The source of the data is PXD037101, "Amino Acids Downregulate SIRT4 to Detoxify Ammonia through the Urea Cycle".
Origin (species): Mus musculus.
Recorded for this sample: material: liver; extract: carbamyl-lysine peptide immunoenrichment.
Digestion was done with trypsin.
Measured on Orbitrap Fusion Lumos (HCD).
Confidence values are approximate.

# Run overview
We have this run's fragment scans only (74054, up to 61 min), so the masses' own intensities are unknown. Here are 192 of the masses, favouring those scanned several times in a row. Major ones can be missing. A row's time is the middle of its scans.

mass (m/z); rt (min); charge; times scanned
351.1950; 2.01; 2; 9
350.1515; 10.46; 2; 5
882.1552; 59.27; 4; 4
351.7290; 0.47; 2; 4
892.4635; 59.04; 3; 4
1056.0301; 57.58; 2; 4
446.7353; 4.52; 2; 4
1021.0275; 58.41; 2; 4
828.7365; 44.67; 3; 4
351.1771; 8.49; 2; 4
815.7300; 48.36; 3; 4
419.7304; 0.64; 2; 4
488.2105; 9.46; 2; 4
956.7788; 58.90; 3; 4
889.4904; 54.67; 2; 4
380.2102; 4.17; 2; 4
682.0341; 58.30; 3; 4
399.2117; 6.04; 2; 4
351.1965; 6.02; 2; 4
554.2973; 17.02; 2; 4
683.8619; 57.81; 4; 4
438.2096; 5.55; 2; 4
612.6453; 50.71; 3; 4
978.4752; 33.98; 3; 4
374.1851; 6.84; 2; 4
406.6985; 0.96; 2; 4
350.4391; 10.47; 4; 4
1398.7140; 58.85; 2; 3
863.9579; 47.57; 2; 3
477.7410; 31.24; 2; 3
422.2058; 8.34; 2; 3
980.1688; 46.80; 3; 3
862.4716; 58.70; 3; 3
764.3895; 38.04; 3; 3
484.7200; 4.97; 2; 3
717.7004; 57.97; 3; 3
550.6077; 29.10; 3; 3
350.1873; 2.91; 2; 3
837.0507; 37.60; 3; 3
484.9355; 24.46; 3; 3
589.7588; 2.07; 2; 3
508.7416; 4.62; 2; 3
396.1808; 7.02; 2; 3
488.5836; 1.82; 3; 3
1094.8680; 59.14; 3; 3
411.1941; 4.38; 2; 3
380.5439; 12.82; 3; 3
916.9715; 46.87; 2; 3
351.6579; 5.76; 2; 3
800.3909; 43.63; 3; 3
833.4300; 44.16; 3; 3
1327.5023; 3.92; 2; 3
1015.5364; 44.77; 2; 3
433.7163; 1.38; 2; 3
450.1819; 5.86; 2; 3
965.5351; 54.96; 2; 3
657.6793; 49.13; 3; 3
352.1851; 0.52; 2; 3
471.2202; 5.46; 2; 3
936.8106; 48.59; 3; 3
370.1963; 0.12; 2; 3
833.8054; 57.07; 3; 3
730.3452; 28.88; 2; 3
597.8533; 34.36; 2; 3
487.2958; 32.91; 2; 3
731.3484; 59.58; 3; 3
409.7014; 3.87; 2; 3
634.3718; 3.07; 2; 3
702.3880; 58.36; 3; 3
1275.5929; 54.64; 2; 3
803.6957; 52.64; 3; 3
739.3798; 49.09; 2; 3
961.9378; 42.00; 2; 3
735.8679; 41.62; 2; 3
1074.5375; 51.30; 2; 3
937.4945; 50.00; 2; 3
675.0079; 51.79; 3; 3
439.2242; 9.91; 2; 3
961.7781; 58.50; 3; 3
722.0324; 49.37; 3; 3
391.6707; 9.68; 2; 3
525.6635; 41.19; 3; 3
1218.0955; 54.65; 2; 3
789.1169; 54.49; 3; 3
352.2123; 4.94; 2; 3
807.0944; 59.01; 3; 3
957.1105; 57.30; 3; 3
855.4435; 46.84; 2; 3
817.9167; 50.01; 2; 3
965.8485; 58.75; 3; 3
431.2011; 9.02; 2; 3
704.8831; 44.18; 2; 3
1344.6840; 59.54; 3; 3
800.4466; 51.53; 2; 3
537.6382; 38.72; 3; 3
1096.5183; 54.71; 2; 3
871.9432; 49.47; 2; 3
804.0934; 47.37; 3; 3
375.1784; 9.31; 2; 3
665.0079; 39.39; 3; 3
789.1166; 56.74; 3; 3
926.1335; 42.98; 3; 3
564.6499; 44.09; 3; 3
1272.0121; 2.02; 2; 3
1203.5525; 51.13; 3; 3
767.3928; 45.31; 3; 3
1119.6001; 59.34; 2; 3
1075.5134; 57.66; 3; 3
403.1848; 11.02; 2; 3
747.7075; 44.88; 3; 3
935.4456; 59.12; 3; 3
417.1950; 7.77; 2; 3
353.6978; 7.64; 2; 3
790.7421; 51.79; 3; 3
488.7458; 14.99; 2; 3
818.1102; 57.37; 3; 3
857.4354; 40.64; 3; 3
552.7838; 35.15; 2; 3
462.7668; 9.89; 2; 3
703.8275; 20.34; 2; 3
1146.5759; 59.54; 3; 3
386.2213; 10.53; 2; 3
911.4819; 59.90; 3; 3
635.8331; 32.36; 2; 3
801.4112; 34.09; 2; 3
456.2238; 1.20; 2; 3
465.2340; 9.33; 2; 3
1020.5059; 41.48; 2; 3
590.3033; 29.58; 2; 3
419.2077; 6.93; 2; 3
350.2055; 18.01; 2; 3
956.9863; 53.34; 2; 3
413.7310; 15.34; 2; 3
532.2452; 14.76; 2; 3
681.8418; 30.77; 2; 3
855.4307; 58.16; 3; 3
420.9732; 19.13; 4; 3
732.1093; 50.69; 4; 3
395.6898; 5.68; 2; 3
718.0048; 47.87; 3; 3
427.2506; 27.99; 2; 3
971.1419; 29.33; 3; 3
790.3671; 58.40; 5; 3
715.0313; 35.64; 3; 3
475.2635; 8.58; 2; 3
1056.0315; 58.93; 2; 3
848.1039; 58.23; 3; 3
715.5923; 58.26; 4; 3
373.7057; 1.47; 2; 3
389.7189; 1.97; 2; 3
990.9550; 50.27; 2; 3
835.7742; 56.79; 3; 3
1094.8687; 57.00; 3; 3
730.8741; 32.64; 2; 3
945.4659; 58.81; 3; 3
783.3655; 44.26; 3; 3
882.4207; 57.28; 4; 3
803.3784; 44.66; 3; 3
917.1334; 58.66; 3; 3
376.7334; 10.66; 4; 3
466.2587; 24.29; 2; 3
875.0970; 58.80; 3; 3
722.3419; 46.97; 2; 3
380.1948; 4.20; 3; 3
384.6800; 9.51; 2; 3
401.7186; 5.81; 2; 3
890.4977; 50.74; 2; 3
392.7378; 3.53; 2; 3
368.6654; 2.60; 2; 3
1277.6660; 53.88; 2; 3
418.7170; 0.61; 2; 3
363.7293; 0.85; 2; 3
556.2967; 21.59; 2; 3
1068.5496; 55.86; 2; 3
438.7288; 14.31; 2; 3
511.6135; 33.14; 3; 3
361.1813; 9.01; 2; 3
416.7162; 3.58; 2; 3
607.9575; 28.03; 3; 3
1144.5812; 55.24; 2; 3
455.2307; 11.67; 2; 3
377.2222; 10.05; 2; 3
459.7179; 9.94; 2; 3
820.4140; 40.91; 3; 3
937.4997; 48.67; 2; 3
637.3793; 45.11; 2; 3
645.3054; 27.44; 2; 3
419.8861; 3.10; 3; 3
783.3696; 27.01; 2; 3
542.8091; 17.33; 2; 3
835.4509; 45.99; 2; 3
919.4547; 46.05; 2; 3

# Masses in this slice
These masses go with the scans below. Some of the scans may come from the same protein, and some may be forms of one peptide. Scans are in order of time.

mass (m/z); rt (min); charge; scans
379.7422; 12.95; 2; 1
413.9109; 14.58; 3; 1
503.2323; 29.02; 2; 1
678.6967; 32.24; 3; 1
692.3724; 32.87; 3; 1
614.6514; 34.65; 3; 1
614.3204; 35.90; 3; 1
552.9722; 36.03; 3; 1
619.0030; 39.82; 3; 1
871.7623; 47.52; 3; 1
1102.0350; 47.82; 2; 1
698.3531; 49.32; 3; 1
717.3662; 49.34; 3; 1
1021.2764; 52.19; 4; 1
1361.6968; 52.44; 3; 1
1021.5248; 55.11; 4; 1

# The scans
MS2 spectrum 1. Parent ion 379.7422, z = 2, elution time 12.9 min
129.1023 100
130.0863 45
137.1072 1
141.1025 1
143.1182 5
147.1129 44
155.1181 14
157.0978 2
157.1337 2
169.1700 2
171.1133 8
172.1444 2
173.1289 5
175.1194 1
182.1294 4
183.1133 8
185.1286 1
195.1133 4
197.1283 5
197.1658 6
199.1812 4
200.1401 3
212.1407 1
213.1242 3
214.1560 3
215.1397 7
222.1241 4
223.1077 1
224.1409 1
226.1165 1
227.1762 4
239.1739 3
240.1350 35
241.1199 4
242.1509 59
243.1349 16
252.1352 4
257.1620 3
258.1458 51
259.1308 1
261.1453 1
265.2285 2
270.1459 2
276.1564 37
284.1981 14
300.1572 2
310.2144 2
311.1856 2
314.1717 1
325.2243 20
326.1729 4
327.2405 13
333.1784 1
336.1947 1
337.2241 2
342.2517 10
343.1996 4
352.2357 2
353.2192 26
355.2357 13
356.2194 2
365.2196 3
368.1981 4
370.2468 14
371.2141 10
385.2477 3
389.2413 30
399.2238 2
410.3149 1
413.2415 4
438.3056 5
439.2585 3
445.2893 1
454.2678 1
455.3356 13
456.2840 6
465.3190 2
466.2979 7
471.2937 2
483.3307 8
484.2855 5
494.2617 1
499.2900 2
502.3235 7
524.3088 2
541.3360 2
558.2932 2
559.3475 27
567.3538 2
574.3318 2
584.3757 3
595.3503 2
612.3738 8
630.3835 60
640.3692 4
Candidate: KAGLLEK (high)
Assignments: 147.1129 [y1] | 276.1564 [y2] | 389.2413 [y3] | 502.3235 [y4] | 559.3475 [y5] | 630.3835 [y6] | 200.1401 [b2] | 257.1620 [b3] | 370.2468 [b4] | 483.3307 [b5] | 612.3738 [b6] | 129.1023 [y1-H2O] | 130.0863 [y1-NH3] | 258.1458 [y2-H2O] | 259.1308 [y2-NH3] | 541.3360 [y5-H2O] | 182.1294 [b2-H2O] | 183.1133 [b2-NH3] | 240.1350 [b3-NH3] | 352.2357 [b4-H2O] | 353.2192 [b4-NH3] | 465.3190 [b5-H2O] | 595.3503 [b6-NH3] | 172.1444 [a2] | 342.2517 [a4] | 455.3356 [a5] | 584.3757 [a6] | 143.1182 [int(GL-CO)] | 171.1133 [int(GL)] | 199.1812 [int(LL-CO)] | 215.1397 [int(LE-CO)] | 227.1762 [int(LL)] | 242.1509 [int(AGL)] | 243.1349 [int(LE)] | 284.1981 [int(GLL)] | 355.2357 [int(AGLL)] | 356.2194 [int(LLE)] | 413.2415 [int(GLLE)]

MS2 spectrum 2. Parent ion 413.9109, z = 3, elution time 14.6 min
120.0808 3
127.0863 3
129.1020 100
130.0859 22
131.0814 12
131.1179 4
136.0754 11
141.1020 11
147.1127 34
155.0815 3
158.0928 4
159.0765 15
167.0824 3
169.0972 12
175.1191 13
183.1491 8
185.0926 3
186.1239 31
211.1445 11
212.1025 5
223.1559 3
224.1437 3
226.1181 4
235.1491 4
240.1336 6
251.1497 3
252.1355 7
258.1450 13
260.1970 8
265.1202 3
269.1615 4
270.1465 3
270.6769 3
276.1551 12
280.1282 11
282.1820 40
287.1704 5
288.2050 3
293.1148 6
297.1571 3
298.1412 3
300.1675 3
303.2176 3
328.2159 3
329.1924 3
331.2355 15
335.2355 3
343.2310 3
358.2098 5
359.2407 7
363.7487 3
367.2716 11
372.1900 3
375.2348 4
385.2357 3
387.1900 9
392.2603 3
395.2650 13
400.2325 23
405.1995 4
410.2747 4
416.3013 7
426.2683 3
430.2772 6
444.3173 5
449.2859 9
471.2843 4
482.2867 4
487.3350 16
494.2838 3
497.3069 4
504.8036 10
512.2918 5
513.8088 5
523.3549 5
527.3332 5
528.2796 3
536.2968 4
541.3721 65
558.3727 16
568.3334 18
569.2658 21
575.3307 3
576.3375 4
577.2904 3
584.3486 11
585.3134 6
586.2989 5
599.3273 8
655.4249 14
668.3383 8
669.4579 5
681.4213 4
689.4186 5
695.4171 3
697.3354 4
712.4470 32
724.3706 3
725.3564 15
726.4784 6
Candidate: GGVEK[Carbamidomethyl]GPAALRK (fairly high)
Assignments: 147.1127 [y1] | 303.2176 [y2] | 416.3013 [y3] | 487.3350 [y4] | 558.3727 [y5] | 655.4249 [y6] | 328.2159 [y6²⁺] | 712.4470 [y7] | 449.2859 [y8²⁺] | 513.8088 [y9²⁺] | 528.2796 [b5] | 129.1020 [y1-H2O] | 130.0859 [y1-NH3] | 695.4171 [y7-NH3] | 504.8036 [y9-H2O²⁺] | 186.1239 [a3] | 226.1181 [int(GPA)] | 240.1336 [int(PAA)] | 297.1571 [int(GPAA)] | 372.1900 [int(EK[Carbamidomethyl]G)]

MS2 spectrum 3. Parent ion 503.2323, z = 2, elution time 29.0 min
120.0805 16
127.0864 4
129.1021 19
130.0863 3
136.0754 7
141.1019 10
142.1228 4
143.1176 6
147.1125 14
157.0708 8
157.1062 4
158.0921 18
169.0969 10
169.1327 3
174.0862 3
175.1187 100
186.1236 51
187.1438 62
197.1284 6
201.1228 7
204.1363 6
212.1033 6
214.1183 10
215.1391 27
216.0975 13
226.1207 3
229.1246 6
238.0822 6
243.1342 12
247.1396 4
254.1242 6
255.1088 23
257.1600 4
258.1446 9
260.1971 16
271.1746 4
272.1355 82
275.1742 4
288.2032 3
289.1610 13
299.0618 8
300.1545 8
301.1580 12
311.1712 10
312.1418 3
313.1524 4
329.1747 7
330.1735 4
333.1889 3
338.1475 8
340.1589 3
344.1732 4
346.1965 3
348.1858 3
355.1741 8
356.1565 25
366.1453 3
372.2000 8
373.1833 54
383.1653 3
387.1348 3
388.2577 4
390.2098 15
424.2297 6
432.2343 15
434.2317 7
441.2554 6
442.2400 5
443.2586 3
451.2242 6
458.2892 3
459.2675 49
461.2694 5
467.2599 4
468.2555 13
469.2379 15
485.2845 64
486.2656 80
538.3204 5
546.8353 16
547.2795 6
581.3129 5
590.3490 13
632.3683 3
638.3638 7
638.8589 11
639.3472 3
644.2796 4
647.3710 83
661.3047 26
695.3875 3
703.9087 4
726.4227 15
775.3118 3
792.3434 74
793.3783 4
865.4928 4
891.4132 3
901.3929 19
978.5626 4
Candidate: NVMNDAWR (high)
Assignments: 175.1187 [y1] | 432.2343 [y3] | 661.3047 [y5] | 792.3434 [y6] | 891.4132 [y7] | 214.1183 [b2] | 158.0921 [y1-NH3] | 344.1732 [y2-NH3] | 644.2796 [y5-NH3] | 775.3118 [y6-NH3] | 186.1236 [a2]

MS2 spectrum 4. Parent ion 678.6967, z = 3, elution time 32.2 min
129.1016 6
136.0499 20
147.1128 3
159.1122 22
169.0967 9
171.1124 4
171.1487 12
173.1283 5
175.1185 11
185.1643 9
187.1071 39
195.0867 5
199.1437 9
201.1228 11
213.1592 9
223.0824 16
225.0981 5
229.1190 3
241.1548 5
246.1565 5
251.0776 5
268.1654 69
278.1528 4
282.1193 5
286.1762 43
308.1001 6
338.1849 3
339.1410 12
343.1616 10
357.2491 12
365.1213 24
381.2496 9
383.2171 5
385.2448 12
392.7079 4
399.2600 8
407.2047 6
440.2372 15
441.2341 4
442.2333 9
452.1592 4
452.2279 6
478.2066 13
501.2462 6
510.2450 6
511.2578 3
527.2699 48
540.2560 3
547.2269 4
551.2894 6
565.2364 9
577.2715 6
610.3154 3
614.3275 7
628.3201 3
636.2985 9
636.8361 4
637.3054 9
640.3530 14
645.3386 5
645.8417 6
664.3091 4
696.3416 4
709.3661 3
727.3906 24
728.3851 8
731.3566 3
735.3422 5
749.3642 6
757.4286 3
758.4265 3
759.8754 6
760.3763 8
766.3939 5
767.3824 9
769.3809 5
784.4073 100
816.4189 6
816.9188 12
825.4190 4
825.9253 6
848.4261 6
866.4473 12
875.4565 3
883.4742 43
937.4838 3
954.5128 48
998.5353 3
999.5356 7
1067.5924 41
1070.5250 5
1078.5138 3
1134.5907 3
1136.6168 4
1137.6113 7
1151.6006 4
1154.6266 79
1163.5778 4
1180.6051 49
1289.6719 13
Candidate: VSVVLGGDH[Oxidation]SLAVGSISGHAR (medium)
Assignments: 175.1185 [y1] | 246.1565 [y2] | 383.2171 [y3] | 440.2372 [y4] | 527.2699 [y5] | 640.3530 [y6] | 784.4073 [y8] | 392.7079 [y8²⁺] | 883.4742 [y9] | 442.2333 [y9²⁺] | 954.5128 [y10] | 1067.5924 [y11] | 1154.6266 [y12] | 825.4190 [y17²⁺] | 187.1071 [b2] | 286.1762 [b3] | 385.2448 [b4] | 727.3906 [b8] | 1151.6006 [b12] | 510.2450 [y5-NH3] | 709.3661 [y7-H2O] | 766.3939 [y8-H2O] | 767.3824 [y8-NH3] | 866.4473 [y9-NH3] | 937.4838 [y10-NH3] | 1136.6168 [y12-H2O] | 1137.6113 [y12-NH3] | 645.8417 [y13-NH3²⁺] | 731.3566 [y15-H2O²⁺] | 759.8754 [y16-H2O²⁺] | 760.3763 [y16-NH3²⁺] | 816.4189 [y17-H2O²⁺] | 816.9188 [y17-NH3²⁺] | 169.0967 [b2-H2O] | 268.1654 [b3-H2O] | 1289.6719 [b14-H2O] | 645.3386 [b14-H2O²⁺] | 159.1122 [a2] | 357.2491 [a4] | 171.1124 [int(LG)] | 171.1487 [int(VV-CO)] | 173.1283 [int(SL-CO)] | 185.1643 [int(VL-CO)] | 195.0867 [int(GH)] | 199.1437 [int(VV)] | 201.1228 [int(SL)] | 213.1592 [int(VL)] | 282.1193 [int(SGH)] | 343.1616 [int(LGGD)] | 399.2600 [int(SVVL)] | 825.9253 [y17²⁺ 13C]

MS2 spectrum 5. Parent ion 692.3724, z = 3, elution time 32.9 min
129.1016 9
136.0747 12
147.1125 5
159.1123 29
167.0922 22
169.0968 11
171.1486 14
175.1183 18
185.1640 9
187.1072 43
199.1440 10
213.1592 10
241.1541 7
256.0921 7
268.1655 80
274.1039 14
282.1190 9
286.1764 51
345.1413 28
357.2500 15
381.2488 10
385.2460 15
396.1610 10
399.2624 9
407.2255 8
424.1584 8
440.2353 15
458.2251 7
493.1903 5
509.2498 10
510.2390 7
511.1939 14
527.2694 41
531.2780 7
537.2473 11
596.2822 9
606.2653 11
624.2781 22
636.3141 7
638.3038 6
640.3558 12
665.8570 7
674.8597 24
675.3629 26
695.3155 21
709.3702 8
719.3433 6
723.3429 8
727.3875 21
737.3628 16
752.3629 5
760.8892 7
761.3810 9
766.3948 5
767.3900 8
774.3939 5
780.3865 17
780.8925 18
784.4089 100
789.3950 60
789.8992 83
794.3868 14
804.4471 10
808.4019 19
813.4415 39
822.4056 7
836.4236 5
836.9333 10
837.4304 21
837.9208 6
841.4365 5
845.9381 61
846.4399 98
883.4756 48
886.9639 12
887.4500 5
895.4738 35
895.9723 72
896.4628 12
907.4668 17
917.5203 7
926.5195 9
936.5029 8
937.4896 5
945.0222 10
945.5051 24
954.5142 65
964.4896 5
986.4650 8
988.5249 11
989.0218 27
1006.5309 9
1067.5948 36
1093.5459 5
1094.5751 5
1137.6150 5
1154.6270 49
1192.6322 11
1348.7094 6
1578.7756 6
Candidate: VSVVLGGDH[Carbamidomethyl]SLAVGSISGHAR (medium)
Assignments: 175.1183 [y1] | 440.2353 [y4] | 527.2694 [y5] | 640.3558 [y6] | 784.4089 [y8] | 883.4756 [y9] | 954.5142 [y10] | 1067.5948 [y11] | 1154.6270 [y12] | 760.8892 [y15²⁺] | 789.3950 [y16²⁺] | 845.9381 [y17²⁺] | 895.4738 [y18²⁺] | 988.5249 [y20²⁺] | 187.1072 [b2] | 286.1764 [b3] | 385.2460 [b4] | 727.3875 [b8] | 1192.6322 [b12] | 1348.7094 [b14] | 674.8597 [b14²⁺] | 509.2498 [y5-H2O] | 510.2390 [y5-NH3] | 709.3702 [y7-H2O] | 766.3948 [y8-H2O] | 767.3900 [y8-NH3] | 936.5029 [y10-H2O] | 937.4896 [y10-NH3] | 1137.6150 [y12-NH3] | 752.3629 [y15-NH3²⁺] | 780.3865 [y16-H2O²⁺] | 780.8925 [y16-NH3²⁺] | 836.9333 [y17-H2O²⁺] | 837.4304 [y17-NH3²⁺] | 886.9639 [y18-NH3²⁺] | 169.0968 [b2-H2O] | 268.1655 [b3-H2O] | 665.8570 [b14-H2O²⁺] | 159.1123 [a2] | 357.2500 [a4] | 171.1486 [int(VV-CO)] | 185.1640 [int(VL-CO)] | 199.1440 [int(VV)] | 213.1592 [int(VL)] | 282.1190 [int(H[Carbamidomethyl]S)] | 399.2624 [int(SVVL)] | 424.1584 [int(GGDH[Carbamidomethyl])] | 675.3629 [b14²⁺ 13C] | 789.8992 [y16²⁺ 13C] | 846.4399 [y17²⁺ 13C] | 895.9723 [y18²⁺ 13C]

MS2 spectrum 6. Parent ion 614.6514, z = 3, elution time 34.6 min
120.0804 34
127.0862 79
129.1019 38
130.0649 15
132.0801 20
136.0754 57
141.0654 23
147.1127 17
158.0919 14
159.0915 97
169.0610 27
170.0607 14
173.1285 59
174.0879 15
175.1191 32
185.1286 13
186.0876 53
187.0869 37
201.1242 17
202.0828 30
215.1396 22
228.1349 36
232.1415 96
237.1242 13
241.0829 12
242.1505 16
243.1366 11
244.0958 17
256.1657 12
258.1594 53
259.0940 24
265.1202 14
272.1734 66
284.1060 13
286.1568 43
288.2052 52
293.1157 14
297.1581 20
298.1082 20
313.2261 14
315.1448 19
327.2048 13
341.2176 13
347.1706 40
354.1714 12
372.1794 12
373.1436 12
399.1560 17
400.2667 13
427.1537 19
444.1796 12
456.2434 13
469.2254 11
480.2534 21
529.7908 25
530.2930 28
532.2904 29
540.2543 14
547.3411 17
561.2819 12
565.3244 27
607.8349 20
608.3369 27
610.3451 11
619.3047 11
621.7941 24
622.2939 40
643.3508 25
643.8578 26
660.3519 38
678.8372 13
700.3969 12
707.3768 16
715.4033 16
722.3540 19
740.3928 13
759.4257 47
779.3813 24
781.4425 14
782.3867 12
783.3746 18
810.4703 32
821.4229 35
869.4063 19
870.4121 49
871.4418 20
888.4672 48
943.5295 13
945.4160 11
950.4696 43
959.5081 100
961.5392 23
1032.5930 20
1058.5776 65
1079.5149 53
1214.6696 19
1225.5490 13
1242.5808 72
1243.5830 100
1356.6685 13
Candidate: ANEELAGVVAEVQK[Carboxymethyl]NGR (medium)
Assignments: 175.1191 [y1] | 232.1415 [y2] | 532.2904 [y4] | 660.3519 [y5] | 759.4257 [y6] | 888.4672 [y7] | 959.5081 [y8] | 480.2534 [y8²⁺] | 1058.5776 [y9] | 529.7908 [y9²⁺] | 1214.6696 [y11] | 607.8349 [y11²⁺] | 643.3508 [y12²⁺] | 186.0876 [b2] | 444.1796 [b4] | 871.4418 [y7-NH3] | 169.0610 [b2-NH3] | 298.1082 [b3-NH3] | 427.1537 [b4-NH3] | 740.3928 [b14-NH3²⁺] | 158.0919 [a2] | 327.2048 [int(AGVV)] | 354.1714 [int(EEL-H2O)] | 372.1794 [int(EEL)] | 373.1436 [int(NEE)] | 530.2930 [y9²⁺ 13C] | 608.3369 [y11²⁺ 13C] | 643.8578 [y12²⁺ 13C]

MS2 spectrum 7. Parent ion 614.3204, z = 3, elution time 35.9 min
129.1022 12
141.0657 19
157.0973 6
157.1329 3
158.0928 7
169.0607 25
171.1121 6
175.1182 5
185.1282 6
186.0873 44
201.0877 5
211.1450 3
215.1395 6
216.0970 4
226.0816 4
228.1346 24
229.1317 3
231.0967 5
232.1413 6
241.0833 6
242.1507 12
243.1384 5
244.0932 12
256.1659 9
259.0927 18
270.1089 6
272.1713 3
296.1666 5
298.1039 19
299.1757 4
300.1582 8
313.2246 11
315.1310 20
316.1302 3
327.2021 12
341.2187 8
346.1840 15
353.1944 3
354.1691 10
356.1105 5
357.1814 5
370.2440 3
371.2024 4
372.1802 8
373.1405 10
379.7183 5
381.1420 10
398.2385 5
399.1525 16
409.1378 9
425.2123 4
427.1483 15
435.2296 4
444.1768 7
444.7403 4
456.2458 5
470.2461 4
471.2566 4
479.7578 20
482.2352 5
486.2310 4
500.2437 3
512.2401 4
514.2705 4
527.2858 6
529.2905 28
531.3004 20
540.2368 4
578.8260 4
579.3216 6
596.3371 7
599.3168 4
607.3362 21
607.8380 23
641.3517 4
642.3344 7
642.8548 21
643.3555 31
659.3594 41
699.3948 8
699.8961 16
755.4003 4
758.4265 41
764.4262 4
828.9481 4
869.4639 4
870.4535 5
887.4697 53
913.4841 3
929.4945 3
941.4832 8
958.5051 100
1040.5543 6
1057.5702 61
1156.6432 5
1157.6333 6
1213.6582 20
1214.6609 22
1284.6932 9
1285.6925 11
Candidate: ANEELAGVVAEVQK[Carbamidomethyl]NGR (fairly high)
Assignments: 175.1182 [y1] | 232.1413 [y2] | 346.1840 [y3] | 531.3004 [y4] | 659.3594 [y5] | 758.4265 [y6] | 379.7183 [y6²⁺] | 887.4697 [y7] | 958.5051 [y8] | 479.7578 [y8²⁺] | 1057.5702 [y9] | 529.2905 [y9²⁺] | 1156.6432 [y10] | 578.8260 [y10²⁺] | 1213.6582 [y11] | 607.3362 [y11²⁺] | 1284.6932 [y12] | 642.8548 [y12²⁺] | 699.3948 [y13²⁺] | 186.0873 [b2] | 315.1310 [b3] | 444.1768 [b4] | 514.2705 [y4-NH3] | 642.3344 [y5-NH3] | 371.2024 [y6-NH3²⁺] | 869.4639 [y7-H2O] | 435.2296 [y7-H2O²⁺] | 941.4832 [y8-NH3] | 1040.5543 [y9-NH3] | 755.4003 [y14-NH3²⁺] | 169.0607 [b2-NH3] | 298.1039 [b3-NH3] | 427.1483 [b4-NH3] | 540.2368 [b5-NH3] | 158.0928 [a2] | 129.1022 [int(GV-CO)] | 157.0973 [int(GV)] | 157.1329 [int(LA-CO)] | 171.1121 [int(VA)] | 185.1282 [int(LA)] | 201.0877 [int(AE)] | 216.0970 [int(NE-CO)] | 226.0816 [int(NE-H2O)] | 228.1346 [int(VQ)] | 231.0967 [int(EE-CO)] | 241.0833 [int(EE-H2O)] | 242.1507 [int(LAG)] | 244.0932 [int(NE)] | 256.1659 [int(GVV)] | 259.0927 [int(EE)] | 300.1582 [int(VAE)] | 327.2021 [int(AGVV)] | 341.2187 [int(LAGV)] | 607.8380 [y11²⁺ 13C] | 643.3555 [y12²⁺ 13C] | 1214.6609 [y11 13C] | 1285.6925 [y12 13C]

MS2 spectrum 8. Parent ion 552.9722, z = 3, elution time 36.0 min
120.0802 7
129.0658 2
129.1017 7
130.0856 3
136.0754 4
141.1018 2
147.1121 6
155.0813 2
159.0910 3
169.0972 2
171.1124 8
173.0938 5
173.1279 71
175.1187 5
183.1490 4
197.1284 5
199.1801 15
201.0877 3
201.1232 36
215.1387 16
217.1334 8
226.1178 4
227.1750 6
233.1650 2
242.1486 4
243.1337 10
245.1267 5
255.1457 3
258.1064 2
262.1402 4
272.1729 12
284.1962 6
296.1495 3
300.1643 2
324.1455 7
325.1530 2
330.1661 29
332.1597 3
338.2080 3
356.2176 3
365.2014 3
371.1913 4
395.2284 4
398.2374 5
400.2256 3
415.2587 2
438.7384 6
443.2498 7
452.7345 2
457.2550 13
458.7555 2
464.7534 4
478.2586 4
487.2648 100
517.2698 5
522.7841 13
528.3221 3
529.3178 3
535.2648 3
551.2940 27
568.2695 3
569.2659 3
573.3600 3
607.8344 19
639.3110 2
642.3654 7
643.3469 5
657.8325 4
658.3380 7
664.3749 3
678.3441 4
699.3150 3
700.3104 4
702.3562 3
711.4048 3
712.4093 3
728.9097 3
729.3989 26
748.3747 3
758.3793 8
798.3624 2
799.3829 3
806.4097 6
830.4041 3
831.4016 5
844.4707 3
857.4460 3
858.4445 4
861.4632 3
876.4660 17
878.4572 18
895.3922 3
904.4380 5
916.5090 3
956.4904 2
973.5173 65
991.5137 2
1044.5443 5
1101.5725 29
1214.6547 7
Candidate: SLEIIGAPFSK[Carbamidomethyl]GQPR (fairly high)
Assignments: 175.1187 [y1] | 272.1729 [y2] | 400.2256 [y3] | 457.2550 [y4] | 642.3654 [y5] | 729.3989 [y6] | 365.2014 [y6²⁺] | 876.4660 [y7] | 438.7384 [y7²⁺] | 973.5173 [y8] | 487.2648 [y8²⁺] | 1044.5443 [y9] | 522.7841 [y9²⁺] | 1101.5725 [y10] | 551.2940 [y10²⁺] | 1214.6547 [y11] | 607.8344 [y11²⁺] | 664.3749 [y12²⁺] | 728.9097 [y13²⁺] | 201.1232 [b2] | 330.1661 [b3] | 443.2498 [b4] | 255.1457 [y2-NH3] | 858.4445 [y7-H2O] | 956.4904 [y8-NH3] | 478.2586 [y8-H2O²⁺] | 173.1279 [a2] | 129.0658 [int(GA)] | 141.1018 [int(AP-CO)] | 169.0972 [int(AP)] | 171.1124 [int(IG)] | 199.1801 [int(II-CO)] | 215.1387 [int(LE-CO)] | 217.1334 [int(PF-CO)] | 226.1178 [int(QP)] | 227.1750 [int(II)] | 242.1486 [int(IGA)] | 243.1337 [int(LE)] | 245.1267 [int(PF)] | 284.1962 [int(IIG)] | 332.1597 [int(PFS)] | 338.2080 [int(LEI-H2O)] | 356.2176 [int(LEI)] | 702.3562 [int(PFSK[Carbamidomethyl]GQ)] | 120.0802 [imm(F)]

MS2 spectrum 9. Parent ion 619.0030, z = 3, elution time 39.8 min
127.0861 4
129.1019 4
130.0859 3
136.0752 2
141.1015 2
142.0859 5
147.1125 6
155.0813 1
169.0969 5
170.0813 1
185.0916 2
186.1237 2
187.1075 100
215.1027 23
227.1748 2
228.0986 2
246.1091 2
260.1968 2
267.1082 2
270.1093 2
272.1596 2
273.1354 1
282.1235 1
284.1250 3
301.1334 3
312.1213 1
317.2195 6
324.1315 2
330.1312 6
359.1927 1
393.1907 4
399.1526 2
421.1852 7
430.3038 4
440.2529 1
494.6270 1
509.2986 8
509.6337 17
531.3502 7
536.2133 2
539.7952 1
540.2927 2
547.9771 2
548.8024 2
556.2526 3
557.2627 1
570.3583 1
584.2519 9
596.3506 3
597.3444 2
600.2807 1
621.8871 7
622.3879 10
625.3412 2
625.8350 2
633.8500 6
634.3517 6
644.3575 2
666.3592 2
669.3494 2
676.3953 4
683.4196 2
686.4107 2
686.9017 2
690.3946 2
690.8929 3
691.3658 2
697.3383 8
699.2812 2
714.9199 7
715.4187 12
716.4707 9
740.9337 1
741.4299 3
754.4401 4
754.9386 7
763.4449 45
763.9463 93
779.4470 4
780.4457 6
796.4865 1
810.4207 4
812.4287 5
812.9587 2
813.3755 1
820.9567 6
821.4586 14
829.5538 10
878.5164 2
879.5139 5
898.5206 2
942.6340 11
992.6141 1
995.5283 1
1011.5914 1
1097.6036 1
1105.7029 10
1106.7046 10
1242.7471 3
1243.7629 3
Candidate: DVDPGEHYIIK[Carbamidomethyl]TLGIK (fairly high)
Assignments: 147.1125 [y1] | 260.1968 [y2] | 317.2195 [y3] | 430.3038 [y4] | 531.3502 [y5] | 716.4707 [y6] | 829.5538 [y7] | 942.6340 [y8] | 1105.7029 [y9] | 1242.7471 [y10] | 621.8871 [y10²⁺] | 686.4107 [y11²⁺] | 714.9199 [y12²⁺] | 763.4449 [y13²⁺] | 509.2986 [y13³⁺] | 820.9567 [y14²⁺] | 215.1027 [b2] | 330.1312 [b3] | 129.1019 [y1-H2O] | 130.0859 [y1-NH3] | 754.4401 [y13-H2O²⁺] | 754.9386 [y13-NH3²⁺] | 812.4287 [y14-NH3²⁺] | 312.1213 [b3-H2O] | 187.1075 [a2] | 127.0861 [int(PG-CO)] | 155.0813 [int(PG)] | 227.1748 [int(II)] | 267.1082 [int(EH)] | 270.1093 [int(DPG)] | 272.1596 [int(TLG)] | 273.1354 [int(HY-CO)] | 284.1250 [int(PGE)] | 301.1334 [int(HY)] | 324.1315 [int(GEH)] | 399.1526 [int(DPGE)] | 421.1852 [int(PGEH)] | 584.2519 [int(PGEHY)] | 136.0752 [imm(Y)] | 622.3879 [y10²⁺ 13C] | 1106.7046 [y9 13C]

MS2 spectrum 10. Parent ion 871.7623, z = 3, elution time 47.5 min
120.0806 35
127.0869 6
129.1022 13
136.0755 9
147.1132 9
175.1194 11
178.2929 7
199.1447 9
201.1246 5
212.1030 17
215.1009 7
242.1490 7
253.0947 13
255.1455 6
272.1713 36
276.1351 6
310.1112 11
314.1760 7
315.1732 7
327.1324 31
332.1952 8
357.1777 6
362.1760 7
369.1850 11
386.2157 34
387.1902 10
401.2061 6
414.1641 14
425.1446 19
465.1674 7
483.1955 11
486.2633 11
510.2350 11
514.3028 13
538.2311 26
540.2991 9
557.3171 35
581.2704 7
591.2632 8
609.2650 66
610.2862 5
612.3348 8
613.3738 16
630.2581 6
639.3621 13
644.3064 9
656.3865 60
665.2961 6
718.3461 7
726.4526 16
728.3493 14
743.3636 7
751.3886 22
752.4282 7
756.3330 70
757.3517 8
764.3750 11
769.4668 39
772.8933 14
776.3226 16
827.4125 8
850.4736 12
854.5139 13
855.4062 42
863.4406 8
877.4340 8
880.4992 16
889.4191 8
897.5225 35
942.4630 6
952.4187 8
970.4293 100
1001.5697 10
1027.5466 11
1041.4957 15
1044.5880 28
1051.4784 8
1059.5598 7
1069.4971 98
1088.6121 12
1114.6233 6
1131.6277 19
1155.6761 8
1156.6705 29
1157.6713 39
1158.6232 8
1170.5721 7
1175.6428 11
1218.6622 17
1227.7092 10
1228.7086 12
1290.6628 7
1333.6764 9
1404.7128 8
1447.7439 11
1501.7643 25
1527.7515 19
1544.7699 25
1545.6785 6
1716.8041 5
Candidate: DHGDLAFVDVPNDSSFQIVK[Carbamyl]NPR (fairly high)
Assignments: 175.1194 [y1] | 272.1713 [y2] | 386.2157 [y3] | 557.3171 [y4] | 656.3865 [y5] | 769.4668 [y6] | 897.5225 [y7] | 1044.5880 [y8] | 1131.6277 [y9] | 1218.6622 [y10] | 1333.6764 [y11] | 1447.7439 [y12] | 1544.7699 [y13] | 772.8933 [y13²⁺] | 253.0947 [b2] | 310.1112 [b3] | 425.1446 [b4] | 538.2311 [b5] | 609.2650 [b6] | 756.3330 [b7] | 855.4062 [b8] | 970.4293 [b9] | 1069.4971 [b10] | 255.1455 [y2-NH3] | 369.1850 [y3-NH3] | 540.2991 [y4-NH3] | 639.3621 [y5-NH3] | 752.4282 [y6-NH3] | 880.4992 [y7-NH3] | 1527.7515 [y13-NH3] | 764.3750 [y13-NH3²⁺] | 591.2632 [b6-H2O] | 952.4187 [b9-H2O] | 1051.4784 [b10-H2O] | 510.2350 [a5] | 581.2704 [a6] | 827.4125 [a8] | 1041.4957 [a10] | 212.1030 [int(PN)] | 215.1009 [int(VD)] | 242.1490 [int(QI)] | 276.1351 [int(FQ)] | 327.1324 [int(PND)] | 332.1952 [int(LAF)] | 357.1777 [int(GDLA)] | 414.1641 [int(PNDS)] | 120.0806 [imm(F)]

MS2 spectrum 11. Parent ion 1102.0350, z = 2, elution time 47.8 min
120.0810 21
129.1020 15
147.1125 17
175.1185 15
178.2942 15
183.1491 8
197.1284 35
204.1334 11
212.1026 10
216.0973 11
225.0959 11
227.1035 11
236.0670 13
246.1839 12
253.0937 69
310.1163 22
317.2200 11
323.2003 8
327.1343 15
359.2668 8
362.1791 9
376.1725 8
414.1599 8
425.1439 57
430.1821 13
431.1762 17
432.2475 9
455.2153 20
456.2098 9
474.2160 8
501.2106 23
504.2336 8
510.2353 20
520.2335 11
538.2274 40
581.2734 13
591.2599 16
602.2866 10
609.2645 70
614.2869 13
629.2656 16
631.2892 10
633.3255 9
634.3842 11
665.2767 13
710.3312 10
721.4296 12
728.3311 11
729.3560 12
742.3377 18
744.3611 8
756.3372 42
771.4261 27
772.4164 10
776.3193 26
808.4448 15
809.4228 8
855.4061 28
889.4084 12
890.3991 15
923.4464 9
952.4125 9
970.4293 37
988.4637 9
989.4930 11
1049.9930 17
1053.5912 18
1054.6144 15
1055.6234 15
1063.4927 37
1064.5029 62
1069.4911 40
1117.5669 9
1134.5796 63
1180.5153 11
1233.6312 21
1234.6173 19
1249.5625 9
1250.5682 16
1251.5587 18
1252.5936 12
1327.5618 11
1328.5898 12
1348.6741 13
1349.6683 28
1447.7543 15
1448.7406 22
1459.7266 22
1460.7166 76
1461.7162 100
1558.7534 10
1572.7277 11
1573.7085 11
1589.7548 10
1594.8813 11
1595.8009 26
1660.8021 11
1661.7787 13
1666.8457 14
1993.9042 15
Compared with scan 10, this peptide measures about 410.21 Da lighter. Recurring here: scan 10's b3, b4, b5, b6, b7, b8, b9 and b10. Moved by the same mass: scan 10's y4 to 147.1125 (y1 here), y5 to 246.1839 (y2 here), y6 to 359.2668 (y3 here), y8 to 634.3842 (y5 here), y9 to 721.4296 (y6 here).
Candidate: DHGDLAFVDVPNDSSFQIVK (high)
Assignments: 147.1125 [y1] | 246.1839 [y2] | 359.2668 [y3] | 634.3842 [y5] | 721.4296 [y6] | 808.4448 [y7] | 1134.5796 [y10] | 1233.6312 [y11] | 1348.6741 [y12] | 1447.7543 [y13] | 253.0937 [b2] | 310.1163 [b3] | 425.1439 [b4] | 538.2274 [b5] | 609.2645 [b6] | 756.3372 [b7] | 855.4061 [b8] | 970.4293 [b9] | 1069.4911 [b10] | 129.1020 [y1-H2O] | 1117.5669 [y10-NH3] | 591.2599 [b6-H2O] | 952.4125 [b9-H2O] | 225.0959 [a2] | 510.2353 [a5] | 581.2734 [a6] | 414.1599 [int(PNDS)] | 120.0810 [imm(F)]

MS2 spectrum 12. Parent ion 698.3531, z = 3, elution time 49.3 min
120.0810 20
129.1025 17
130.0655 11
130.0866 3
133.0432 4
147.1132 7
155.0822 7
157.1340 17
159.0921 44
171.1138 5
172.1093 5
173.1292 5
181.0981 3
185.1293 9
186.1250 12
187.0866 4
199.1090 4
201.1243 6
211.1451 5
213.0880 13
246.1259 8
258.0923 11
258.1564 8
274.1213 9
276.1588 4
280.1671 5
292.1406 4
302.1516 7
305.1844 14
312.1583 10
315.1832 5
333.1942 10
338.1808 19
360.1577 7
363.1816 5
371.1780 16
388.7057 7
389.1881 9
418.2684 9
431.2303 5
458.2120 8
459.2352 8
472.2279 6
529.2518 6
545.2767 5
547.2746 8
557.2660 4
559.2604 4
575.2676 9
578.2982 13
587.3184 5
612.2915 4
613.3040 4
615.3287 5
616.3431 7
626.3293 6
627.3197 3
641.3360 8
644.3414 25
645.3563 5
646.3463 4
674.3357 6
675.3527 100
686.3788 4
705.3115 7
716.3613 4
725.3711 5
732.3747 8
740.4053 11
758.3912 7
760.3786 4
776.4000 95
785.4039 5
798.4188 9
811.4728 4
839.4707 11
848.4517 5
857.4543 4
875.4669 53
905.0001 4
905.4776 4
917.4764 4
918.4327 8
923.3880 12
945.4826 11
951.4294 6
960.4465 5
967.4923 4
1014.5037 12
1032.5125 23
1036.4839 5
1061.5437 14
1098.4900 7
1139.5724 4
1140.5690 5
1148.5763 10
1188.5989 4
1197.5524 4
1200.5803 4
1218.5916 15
Candidate: GKFPDVPGFSWVTPC[Carbamidomethyl]ISAK (high)
Assignments: 147.1132 [y1] | 305.1844 [y3] | 418.2684 [y4] | 578.2982 [y5] | 675.3527 [y6] | 338.1808 [y6²⁺] | 776.4000 [y7] | 388.7057 [y7²⁺] | 875.4669 [y8] | 1061.5437 [y9] | 1148.5763 [y10] | 725.3711 [y13²⁺] | 186.1250 [b2] | 333.1942 [b3] | 545.2767 [b5] | 644.3414 [b6] | 798.4188 [b8] | 945.4826 [b9] | 1032.5125 [b10] | 1218.5916 [b11] | 758.3912 [b14²⁺] | 129.1025 [y1-H2O] | 130.0866 [y1-NH3] | 201.1243 [y2-NH3] | 857.4543 [y8-H2O] | 716.3613 [y13-H2O²⁺] | 315.1832 [b3-H2O] | 626.3293 [b6-H2O] | 627.3197 [b6-NH3] | 1014.5037 [b10-H2O] | 1200.5803 [b11-H2O] | 155.0822 [int(PG)] | 171.1138 [int(TP-CO)] | 181.0981 [int(TP-H2O)] | 199.1090 [int(TP)] | 213.0880 [int(PD)] | 246.1259 [int(SW-CO)] | 258.0923 [int(PC[Carbamidomethyl])] | 274.1213 [int(SW)] | 302.1516 [int(PGF)] | 312.1583 [int(PDV)] | 360.1577 [int(FPD)] | 371.1780 [int(PC[Carbamidomethyl]I)] | 458.2120 [int(VTPC[Carbamidomethyl])] | 472.2279 [int(TPC[Carbamidomethyl]I)] | 575.2676 [int(PGFSW)] | 613.3040 [int(PDVPGF)] | 674.3357 [int(PGFSWV)] | 120.0810 [imm(F)] | 133.0432 [imm(C(cam))] | 159.0921 [imm(W)]

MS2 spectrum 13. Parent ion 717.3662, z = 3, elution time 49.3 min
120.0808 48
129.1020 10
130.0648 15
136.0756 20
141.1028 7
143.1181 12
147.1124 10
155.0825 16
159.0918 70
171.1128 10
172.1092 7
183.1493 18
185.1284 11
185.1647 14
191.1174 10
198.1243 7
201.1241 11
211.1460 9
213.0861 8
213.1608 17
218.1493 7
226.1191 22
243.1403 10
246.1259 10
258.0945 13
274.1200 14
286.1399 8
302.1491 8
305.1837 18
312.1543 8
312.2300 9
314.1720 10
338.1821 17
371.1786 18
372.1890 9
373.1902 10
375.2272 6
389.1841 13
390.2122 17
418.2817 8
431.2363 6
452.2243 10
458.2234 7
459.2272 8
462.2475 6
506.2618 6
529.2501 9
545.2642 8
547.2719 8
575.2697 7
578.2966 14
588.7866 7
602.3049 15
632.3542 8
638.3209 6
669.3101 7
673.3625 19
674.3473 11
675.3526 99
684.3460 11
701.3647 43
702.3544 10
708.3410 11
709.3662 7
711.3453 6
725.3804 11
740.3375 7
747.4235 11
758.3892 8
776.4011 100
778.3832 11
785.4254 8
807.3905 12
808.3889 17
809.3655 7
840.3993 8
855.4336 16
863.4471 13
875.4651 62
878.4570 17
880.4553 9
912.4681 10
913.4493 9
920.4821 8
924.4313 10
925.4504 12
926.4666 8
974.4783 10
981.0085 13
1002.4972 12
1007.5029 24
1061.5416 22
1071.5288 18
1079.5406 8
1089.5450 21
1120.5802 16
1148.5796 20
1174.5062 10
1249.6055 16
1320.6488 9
Against scan 12, the neutral mass is about 57.04 Da heavier. Shared peaks include scan 12's y3, y5, y6, y6²⁺, y7, y8, y9 and y10. Moved by the same mass: that scan's b5 to 602.3049, b6 to 701.3647, b10 to 1089.5450.
Candidate: GK[Carbamidomethyl]FPDVPGFSWVTPC[Carbamidomethyl]ISAK (medium); alternatively [Carbamidomethyl]-GKFPDVPGFSWVTPC[Carbamidomethyl]ISAK (very low)
The site of the modification is ambiguous.
Assignments, assuming the first: 147.1124 [y1] | 218.1493 [y2] | 305.1837 [y3] | 578.2966 [y5] | 675.3526 [y6] | 338.1821 [y6²⁺] | 776.4011 [y7] | 875.4651 [y8] | 1061.5416 [y9] | 1148.5796 [y10] | 243.1403 [b2] | 390.2122 [b3] | 602.3049 [b5] | 701.3647 [b6] | 855.4336 [b8] | 1002.4972 [b9] | 1089.5450 [b10] | 545.2642 [b10²⁺] | 638.3209 [b11²⁺] | 129.1020 [y1-H2O] | 201.1241 [y2-NH3] | 758.3892 [y7-H2O] | 226.1191 [b2-NH3] | 373.1902 [b3-NH3] | 684.3460 [b6-NH3] | 1071.5288 [b10-H2O] | 778.3832 [b14-NH3²⁺] | 673.3625 [a6] | 711.3453 [prec-H2O³⁺] | 155.0825 [int(PG)] | 213.0861 [int(PD)] | 246.1259 [int(SW-CO)] | 274.1200 [int(SW)] | 302.1491 [int(PGF)] | 312.1543 [int(PDV)] | 389.1841 [int(PGFS)] | 459.2272 [int(FPDV)] | 120.0808 [imm(F)] | 159.0918 [imm(W)]

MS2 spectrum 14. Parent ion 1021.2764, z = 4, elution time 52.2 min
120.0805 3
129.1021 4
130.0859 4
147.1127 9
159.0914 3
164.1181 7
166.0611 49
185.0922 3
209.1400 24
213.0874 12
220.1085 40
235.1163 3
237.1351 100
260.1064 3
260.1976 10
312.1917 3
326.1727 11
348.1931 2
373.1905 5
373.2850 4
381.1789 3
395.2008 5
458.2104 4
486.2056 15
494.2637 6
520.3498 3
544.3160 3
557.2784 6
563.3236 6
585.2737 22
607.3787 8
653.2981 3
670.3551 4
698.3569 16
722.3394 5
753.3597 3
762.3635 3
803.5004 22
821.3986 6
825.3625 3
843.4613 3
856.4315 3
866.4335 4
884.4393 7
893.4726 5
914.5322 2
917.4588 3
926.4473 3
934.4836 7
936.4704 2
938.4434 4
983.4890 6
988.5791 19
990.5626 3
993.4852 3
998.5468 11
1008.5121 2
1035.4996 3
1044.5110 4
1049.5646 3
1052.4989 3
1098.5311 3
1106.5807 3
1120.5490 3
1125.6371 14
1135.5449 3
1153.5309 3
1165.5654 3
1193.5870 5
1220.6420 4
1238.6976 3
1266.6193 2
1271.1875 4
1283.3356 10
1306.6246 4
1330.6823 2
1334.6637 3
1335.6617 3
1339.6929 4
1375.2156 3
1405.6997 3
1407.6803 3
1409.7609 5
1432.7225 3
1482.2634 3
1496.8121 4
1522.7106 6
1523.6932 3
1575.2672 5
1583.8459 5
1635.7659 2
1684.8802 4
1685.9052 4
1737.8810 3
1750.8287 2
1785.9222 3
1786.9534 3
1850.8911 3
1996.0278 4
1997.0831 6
Candidate: VHPDLC[Carbamidomethyl]VIWVDAHTDINTPLTTSSGNLHGQPVSFLLK (high)
Assignments: 147.1127 [y1] | 260.1976 [y2] | 373.2850 [y3] | 520.3498 [y4] | 607.3787 [y5] | 803.5004 [y7] | 988.5791 [y9] | 1125.6371 [y10] | 563.3236 [y10²⁺] | 1496.8121 [y14] | 1583.8459 [y15] | 1684.8802 [y16] | 1785.9222 [y17] | 893.4726 [y17²⁺] | 998.5468 [y19²⁺] | 237.1351 [b2] | 722.3394 [b6] | 821.3986 [b7] | 934.4836 [b8] | 1120.5490 [b9] | 1334.6637 [b11] | 1405.6997 [b12] | 936.4704 [b16²⁺] | 993.4852 [b17²⁺] | 129.1021 [y1-H2O] | 130.0859 [y1-NH3] | 914.5322 [y8-NH3] | 1330.6823 [y25-NH3²⁺] | 1035.4996 [b18-NH3²⁺] | 209.1400 [a2] | 185.0922 [int(PD-CO)] | 213.0874 [int(PD)] | 260.1064 [int(C[Carbamidomethyl]V)] | 312.1917 [int(TPL)] | 326.1727 [int(PDL)] | 348.1931 [int(SFL)] | 373.1905 [int(LC[Carbamidomethyl]V)] | 544.3160 [int(PVSFL)] | 585.2737 [int(PDLC[Carbamidomethyl]V)] | 698.3569 [int(PDLC[Carbamidomethyl]VI)] | 120.0805 [imm(F)] | 159.0914 [imm(W)] | 1335.6617 [b11 13C]

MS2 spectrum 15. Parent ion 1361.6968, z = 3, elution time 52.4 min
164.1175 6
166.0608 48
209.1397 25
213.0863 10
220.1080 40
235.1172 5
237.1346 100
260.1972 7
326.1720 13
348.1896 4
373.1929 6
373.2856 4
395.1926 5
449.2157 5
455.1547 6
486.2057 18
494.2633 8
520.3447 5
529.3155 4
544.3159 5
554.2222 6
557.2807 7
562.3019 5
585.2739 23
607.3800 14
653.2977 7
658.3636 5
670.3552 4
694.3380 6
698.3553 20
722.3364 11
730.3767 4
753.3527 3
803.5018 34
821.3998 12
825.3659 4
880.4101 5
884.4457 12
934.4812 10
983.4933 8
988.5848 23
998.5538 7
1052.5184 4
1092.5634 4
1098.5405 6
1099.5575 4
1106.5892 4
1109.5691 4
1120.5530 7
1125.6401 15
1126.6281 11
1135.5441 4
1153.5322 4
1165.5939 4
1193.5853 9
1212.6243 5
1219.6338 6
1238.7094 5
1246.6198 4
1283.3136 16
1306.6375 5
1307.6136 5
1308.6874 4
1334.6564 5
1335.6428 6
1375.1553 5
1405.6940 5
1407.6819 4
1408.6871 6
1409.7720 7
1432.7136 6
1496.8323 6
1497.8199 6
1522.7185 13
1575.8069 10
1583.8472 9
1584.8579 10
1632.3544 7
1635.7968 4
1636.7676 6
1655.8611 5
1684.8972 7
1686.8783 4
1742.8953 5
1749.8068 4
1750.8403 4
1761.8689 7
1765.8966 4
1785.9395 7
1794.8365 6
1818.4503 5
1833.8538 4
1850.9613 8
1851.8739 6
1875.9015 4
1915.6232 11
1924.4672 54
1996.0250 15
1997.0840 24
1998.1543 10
Compared with scan 14, this peptide measures about 0.99 Da heavier. Shared peaks include scan 14's y7, y9, y10, y14, y15, y16, y17 and y19²⁺.
Candidate: VHPDLC[Carbamidomethyl]VIWVDAHTDIN[Deamidated]TPLTTSSGNLHGQPVSFLLK (medium); alternatively VHPDLC[Carbamidomethyl]VIWVDAHTDINTPLTTSSGNLHGQPVSFLLK isolated at M+1 (very low)
Deamidation and a 13C precursor both add about 1 Da.
Assignments, assuming the first: 260.1972 [y2] | 373.2856 [y3] | 520.3447 [y4] | 607.3800 [y5] | 803.5018 [y7] | 988.5848 [y9] | 1125.6401 [y10] | 1238.7094 [y11] | 1409.7720 [y13] | 1496.8323 [y14] | 1583.8472 [y15] | 1684.8972 [y16] | 1785.9395 [y17] | 998.5538 [y19²⁺] | 1106.5892 [y21²⁺] | 1432.7136 [y27²⁺] | 237.1346 [b2] | 449.2157 [b4] | 562.3019 [b5] | 722.3364 [b6] | 821.3998 [b7] | 934.4812 [b8] | 1120.5530 [b9] | 1219.6338 [b10] | 1334.6564 [b11] | 1405.6940 [b12] | 694.3380 [b12-H2O²⁺] | 209.1397 [a2] | 1092.5634 [a9] | 326.1720 [int(PDL)] | 348.1896 [int(SFL)] | 373.1929 [int(LC[Carbamidomethyl]V)] | 544.3159 [int(PVSFL)] | 585.2739 [int(PDLC[Carbamidomethyl]V)] | 698.3553 [int(PDLC[Carbamidomethyl]VI)] | 1584.8579 [y15 13C]

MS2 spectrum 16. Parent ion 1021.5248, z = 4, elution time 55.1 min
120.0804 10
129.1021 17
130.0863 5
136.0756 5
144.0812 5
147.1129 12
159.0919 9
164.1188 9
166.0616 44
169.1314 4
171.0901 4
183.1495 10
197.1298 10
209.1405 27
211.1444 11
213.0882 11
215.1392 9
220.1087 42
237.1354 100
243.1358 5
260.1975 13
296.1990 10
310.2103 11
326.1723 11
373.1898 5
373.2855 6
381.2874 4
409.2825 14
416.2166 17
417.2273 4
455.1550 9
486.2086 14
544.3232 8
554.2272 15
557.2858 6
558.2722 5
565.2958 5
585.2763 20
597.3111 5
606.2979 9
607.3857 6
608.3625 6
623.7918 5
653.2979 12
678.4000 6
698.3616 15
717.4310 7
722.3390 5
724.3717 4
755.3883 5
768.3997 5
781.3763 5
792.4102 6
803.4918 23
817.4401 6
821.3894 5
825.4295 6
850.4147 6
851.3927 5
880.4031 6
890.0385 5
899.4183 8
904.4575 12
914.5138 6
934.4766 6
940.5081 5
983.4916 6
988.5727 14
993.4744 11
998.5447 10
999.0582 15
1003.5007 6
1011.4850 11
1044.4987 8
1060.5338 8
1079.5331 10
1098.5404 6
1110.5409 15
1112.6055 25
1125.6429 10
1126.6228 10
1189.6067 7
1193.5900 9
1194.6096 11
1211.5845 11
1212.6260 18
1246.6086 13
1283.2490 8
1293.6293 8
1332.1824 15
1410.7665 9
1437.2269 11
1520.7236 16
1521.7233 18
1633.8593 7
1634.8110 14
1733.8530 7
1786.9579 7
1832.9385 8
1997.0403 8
Candidate: VHPDLC[Carbamidomethyl]VIWVDAHTDINTPLTTSSGNLHGQPVSFLLK isolated at M+1 (low); alternatively VHPDLC[Carbamidomethyl]VIWVDAHTDIN[Deamidated]TPLTTSSGNLHGQPVSFLLK (very low); alternatively VHPDLC[Carbamidomethyl]VIWVDAHTDINTPLTTSSGN[Deamidated]LHGQPVSFLLK (very low)
Assignments, assuming the first: 147.1129 [y1] | 260.1975 [y2] | 373.2855 [y3] | 607.3857 [y5] | 803.4918 [y7] | 988.5727 [y9] | 1125.6429 [y10] | 998.5447 [y19²⁺] | 237.1354 [b2] | 722.3390 [b6] | 821.3894 [b7] | 934.4766 [b8] | 993.4744 [b17²⁺] | 1293.6293 [b23²⁺] | 129.1021 [y1-H2O] | 130.0863 [y1-NH3] | 209.1405 [a2] | 326.1723 [int(PDL)] | 373.1898 [int(LC[Carbamidomethyl]V)] | 120.0804 [imm(F)] | 159.0919 [imm(W)]

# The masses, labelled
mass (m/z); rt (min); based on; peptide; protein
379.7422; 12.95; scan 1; KAGLLEK; Arg1
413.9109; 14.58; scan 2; GGVEK[Carbamidomethyl]GPAALRK; Arg1
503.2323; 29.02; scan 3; NVMNDAWR; Ide
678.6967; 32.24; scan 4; VSVVLGGDH[Oxidation]SLAVGSISGHAR (uncertain); Arg1, if the peptide is right
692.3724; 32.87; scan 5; VSVVLGGDH[Carbamidomethyl]SLAVGSISGHAR (uncertain); Arg1, if the peptide is right
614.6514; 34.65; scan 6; ANEELAGVVAEVQK[Carboxymethyl]NGR (uncertain); Arg1, if the peptide is right
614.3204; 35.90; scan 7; ANEELAGVVAEVQK[Carbamidomethyl]NGR; Arg1
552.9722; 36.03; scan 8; SLEIIGAPFSK[Carbamidomethyl]GQPR; Arg1
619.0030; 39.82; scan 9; DVDPGEHYIIK[Carbamidomethyl]TLGIK; Arg1
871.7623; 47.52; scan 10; DHGDLAFVDVPNDSSFQIVK[Carbamyl]NPR; Arg1
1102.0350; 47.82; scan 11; DHGDLAFVDVPNDSSFQIVK; Arg1
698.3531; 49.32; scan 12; GKFPDVPGFSWVTPC[Carbamidomethyl]ISAK; Arg1
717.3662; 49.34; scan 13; GK[Carbamidomethyl]FPDVPGFSWVTPC[Carbamidomethyl]ISAK (uncertain); Arg1, if the peptide is right
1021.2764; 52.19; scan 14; VHPDLC[Carbamidomethyl]VIWVDAHTDINTPLTTSSGNLHGQPVSFLLK; Arg1
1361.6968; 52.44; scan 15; VHPDLC[Carbamidomethyl]VIWVDAHTDIN[Deamidated]TPLTTSSGNLHGQPVSFLLK (uncertain); Arg1
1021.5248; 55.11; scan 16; VHPDLC[Carbamidomethyl]VIWVDAHTDINTPLTTSSGNLHGQPVSFLLK isolated at M+1 (only a guess); Arg1, if the peptide is right

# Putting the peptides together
- Scans 1, 2, 7, 8, 9, 10, 11, 12, 14 and 15: 9 peptides of Arginase-1 (Arg1, Q61176). These scans cover residues 7-39, 49-71, 76-92, 114-150, 154-172 and 181-196 of its 323 residues. Scans 4, 5, 6, 13 and 16 may belong here too.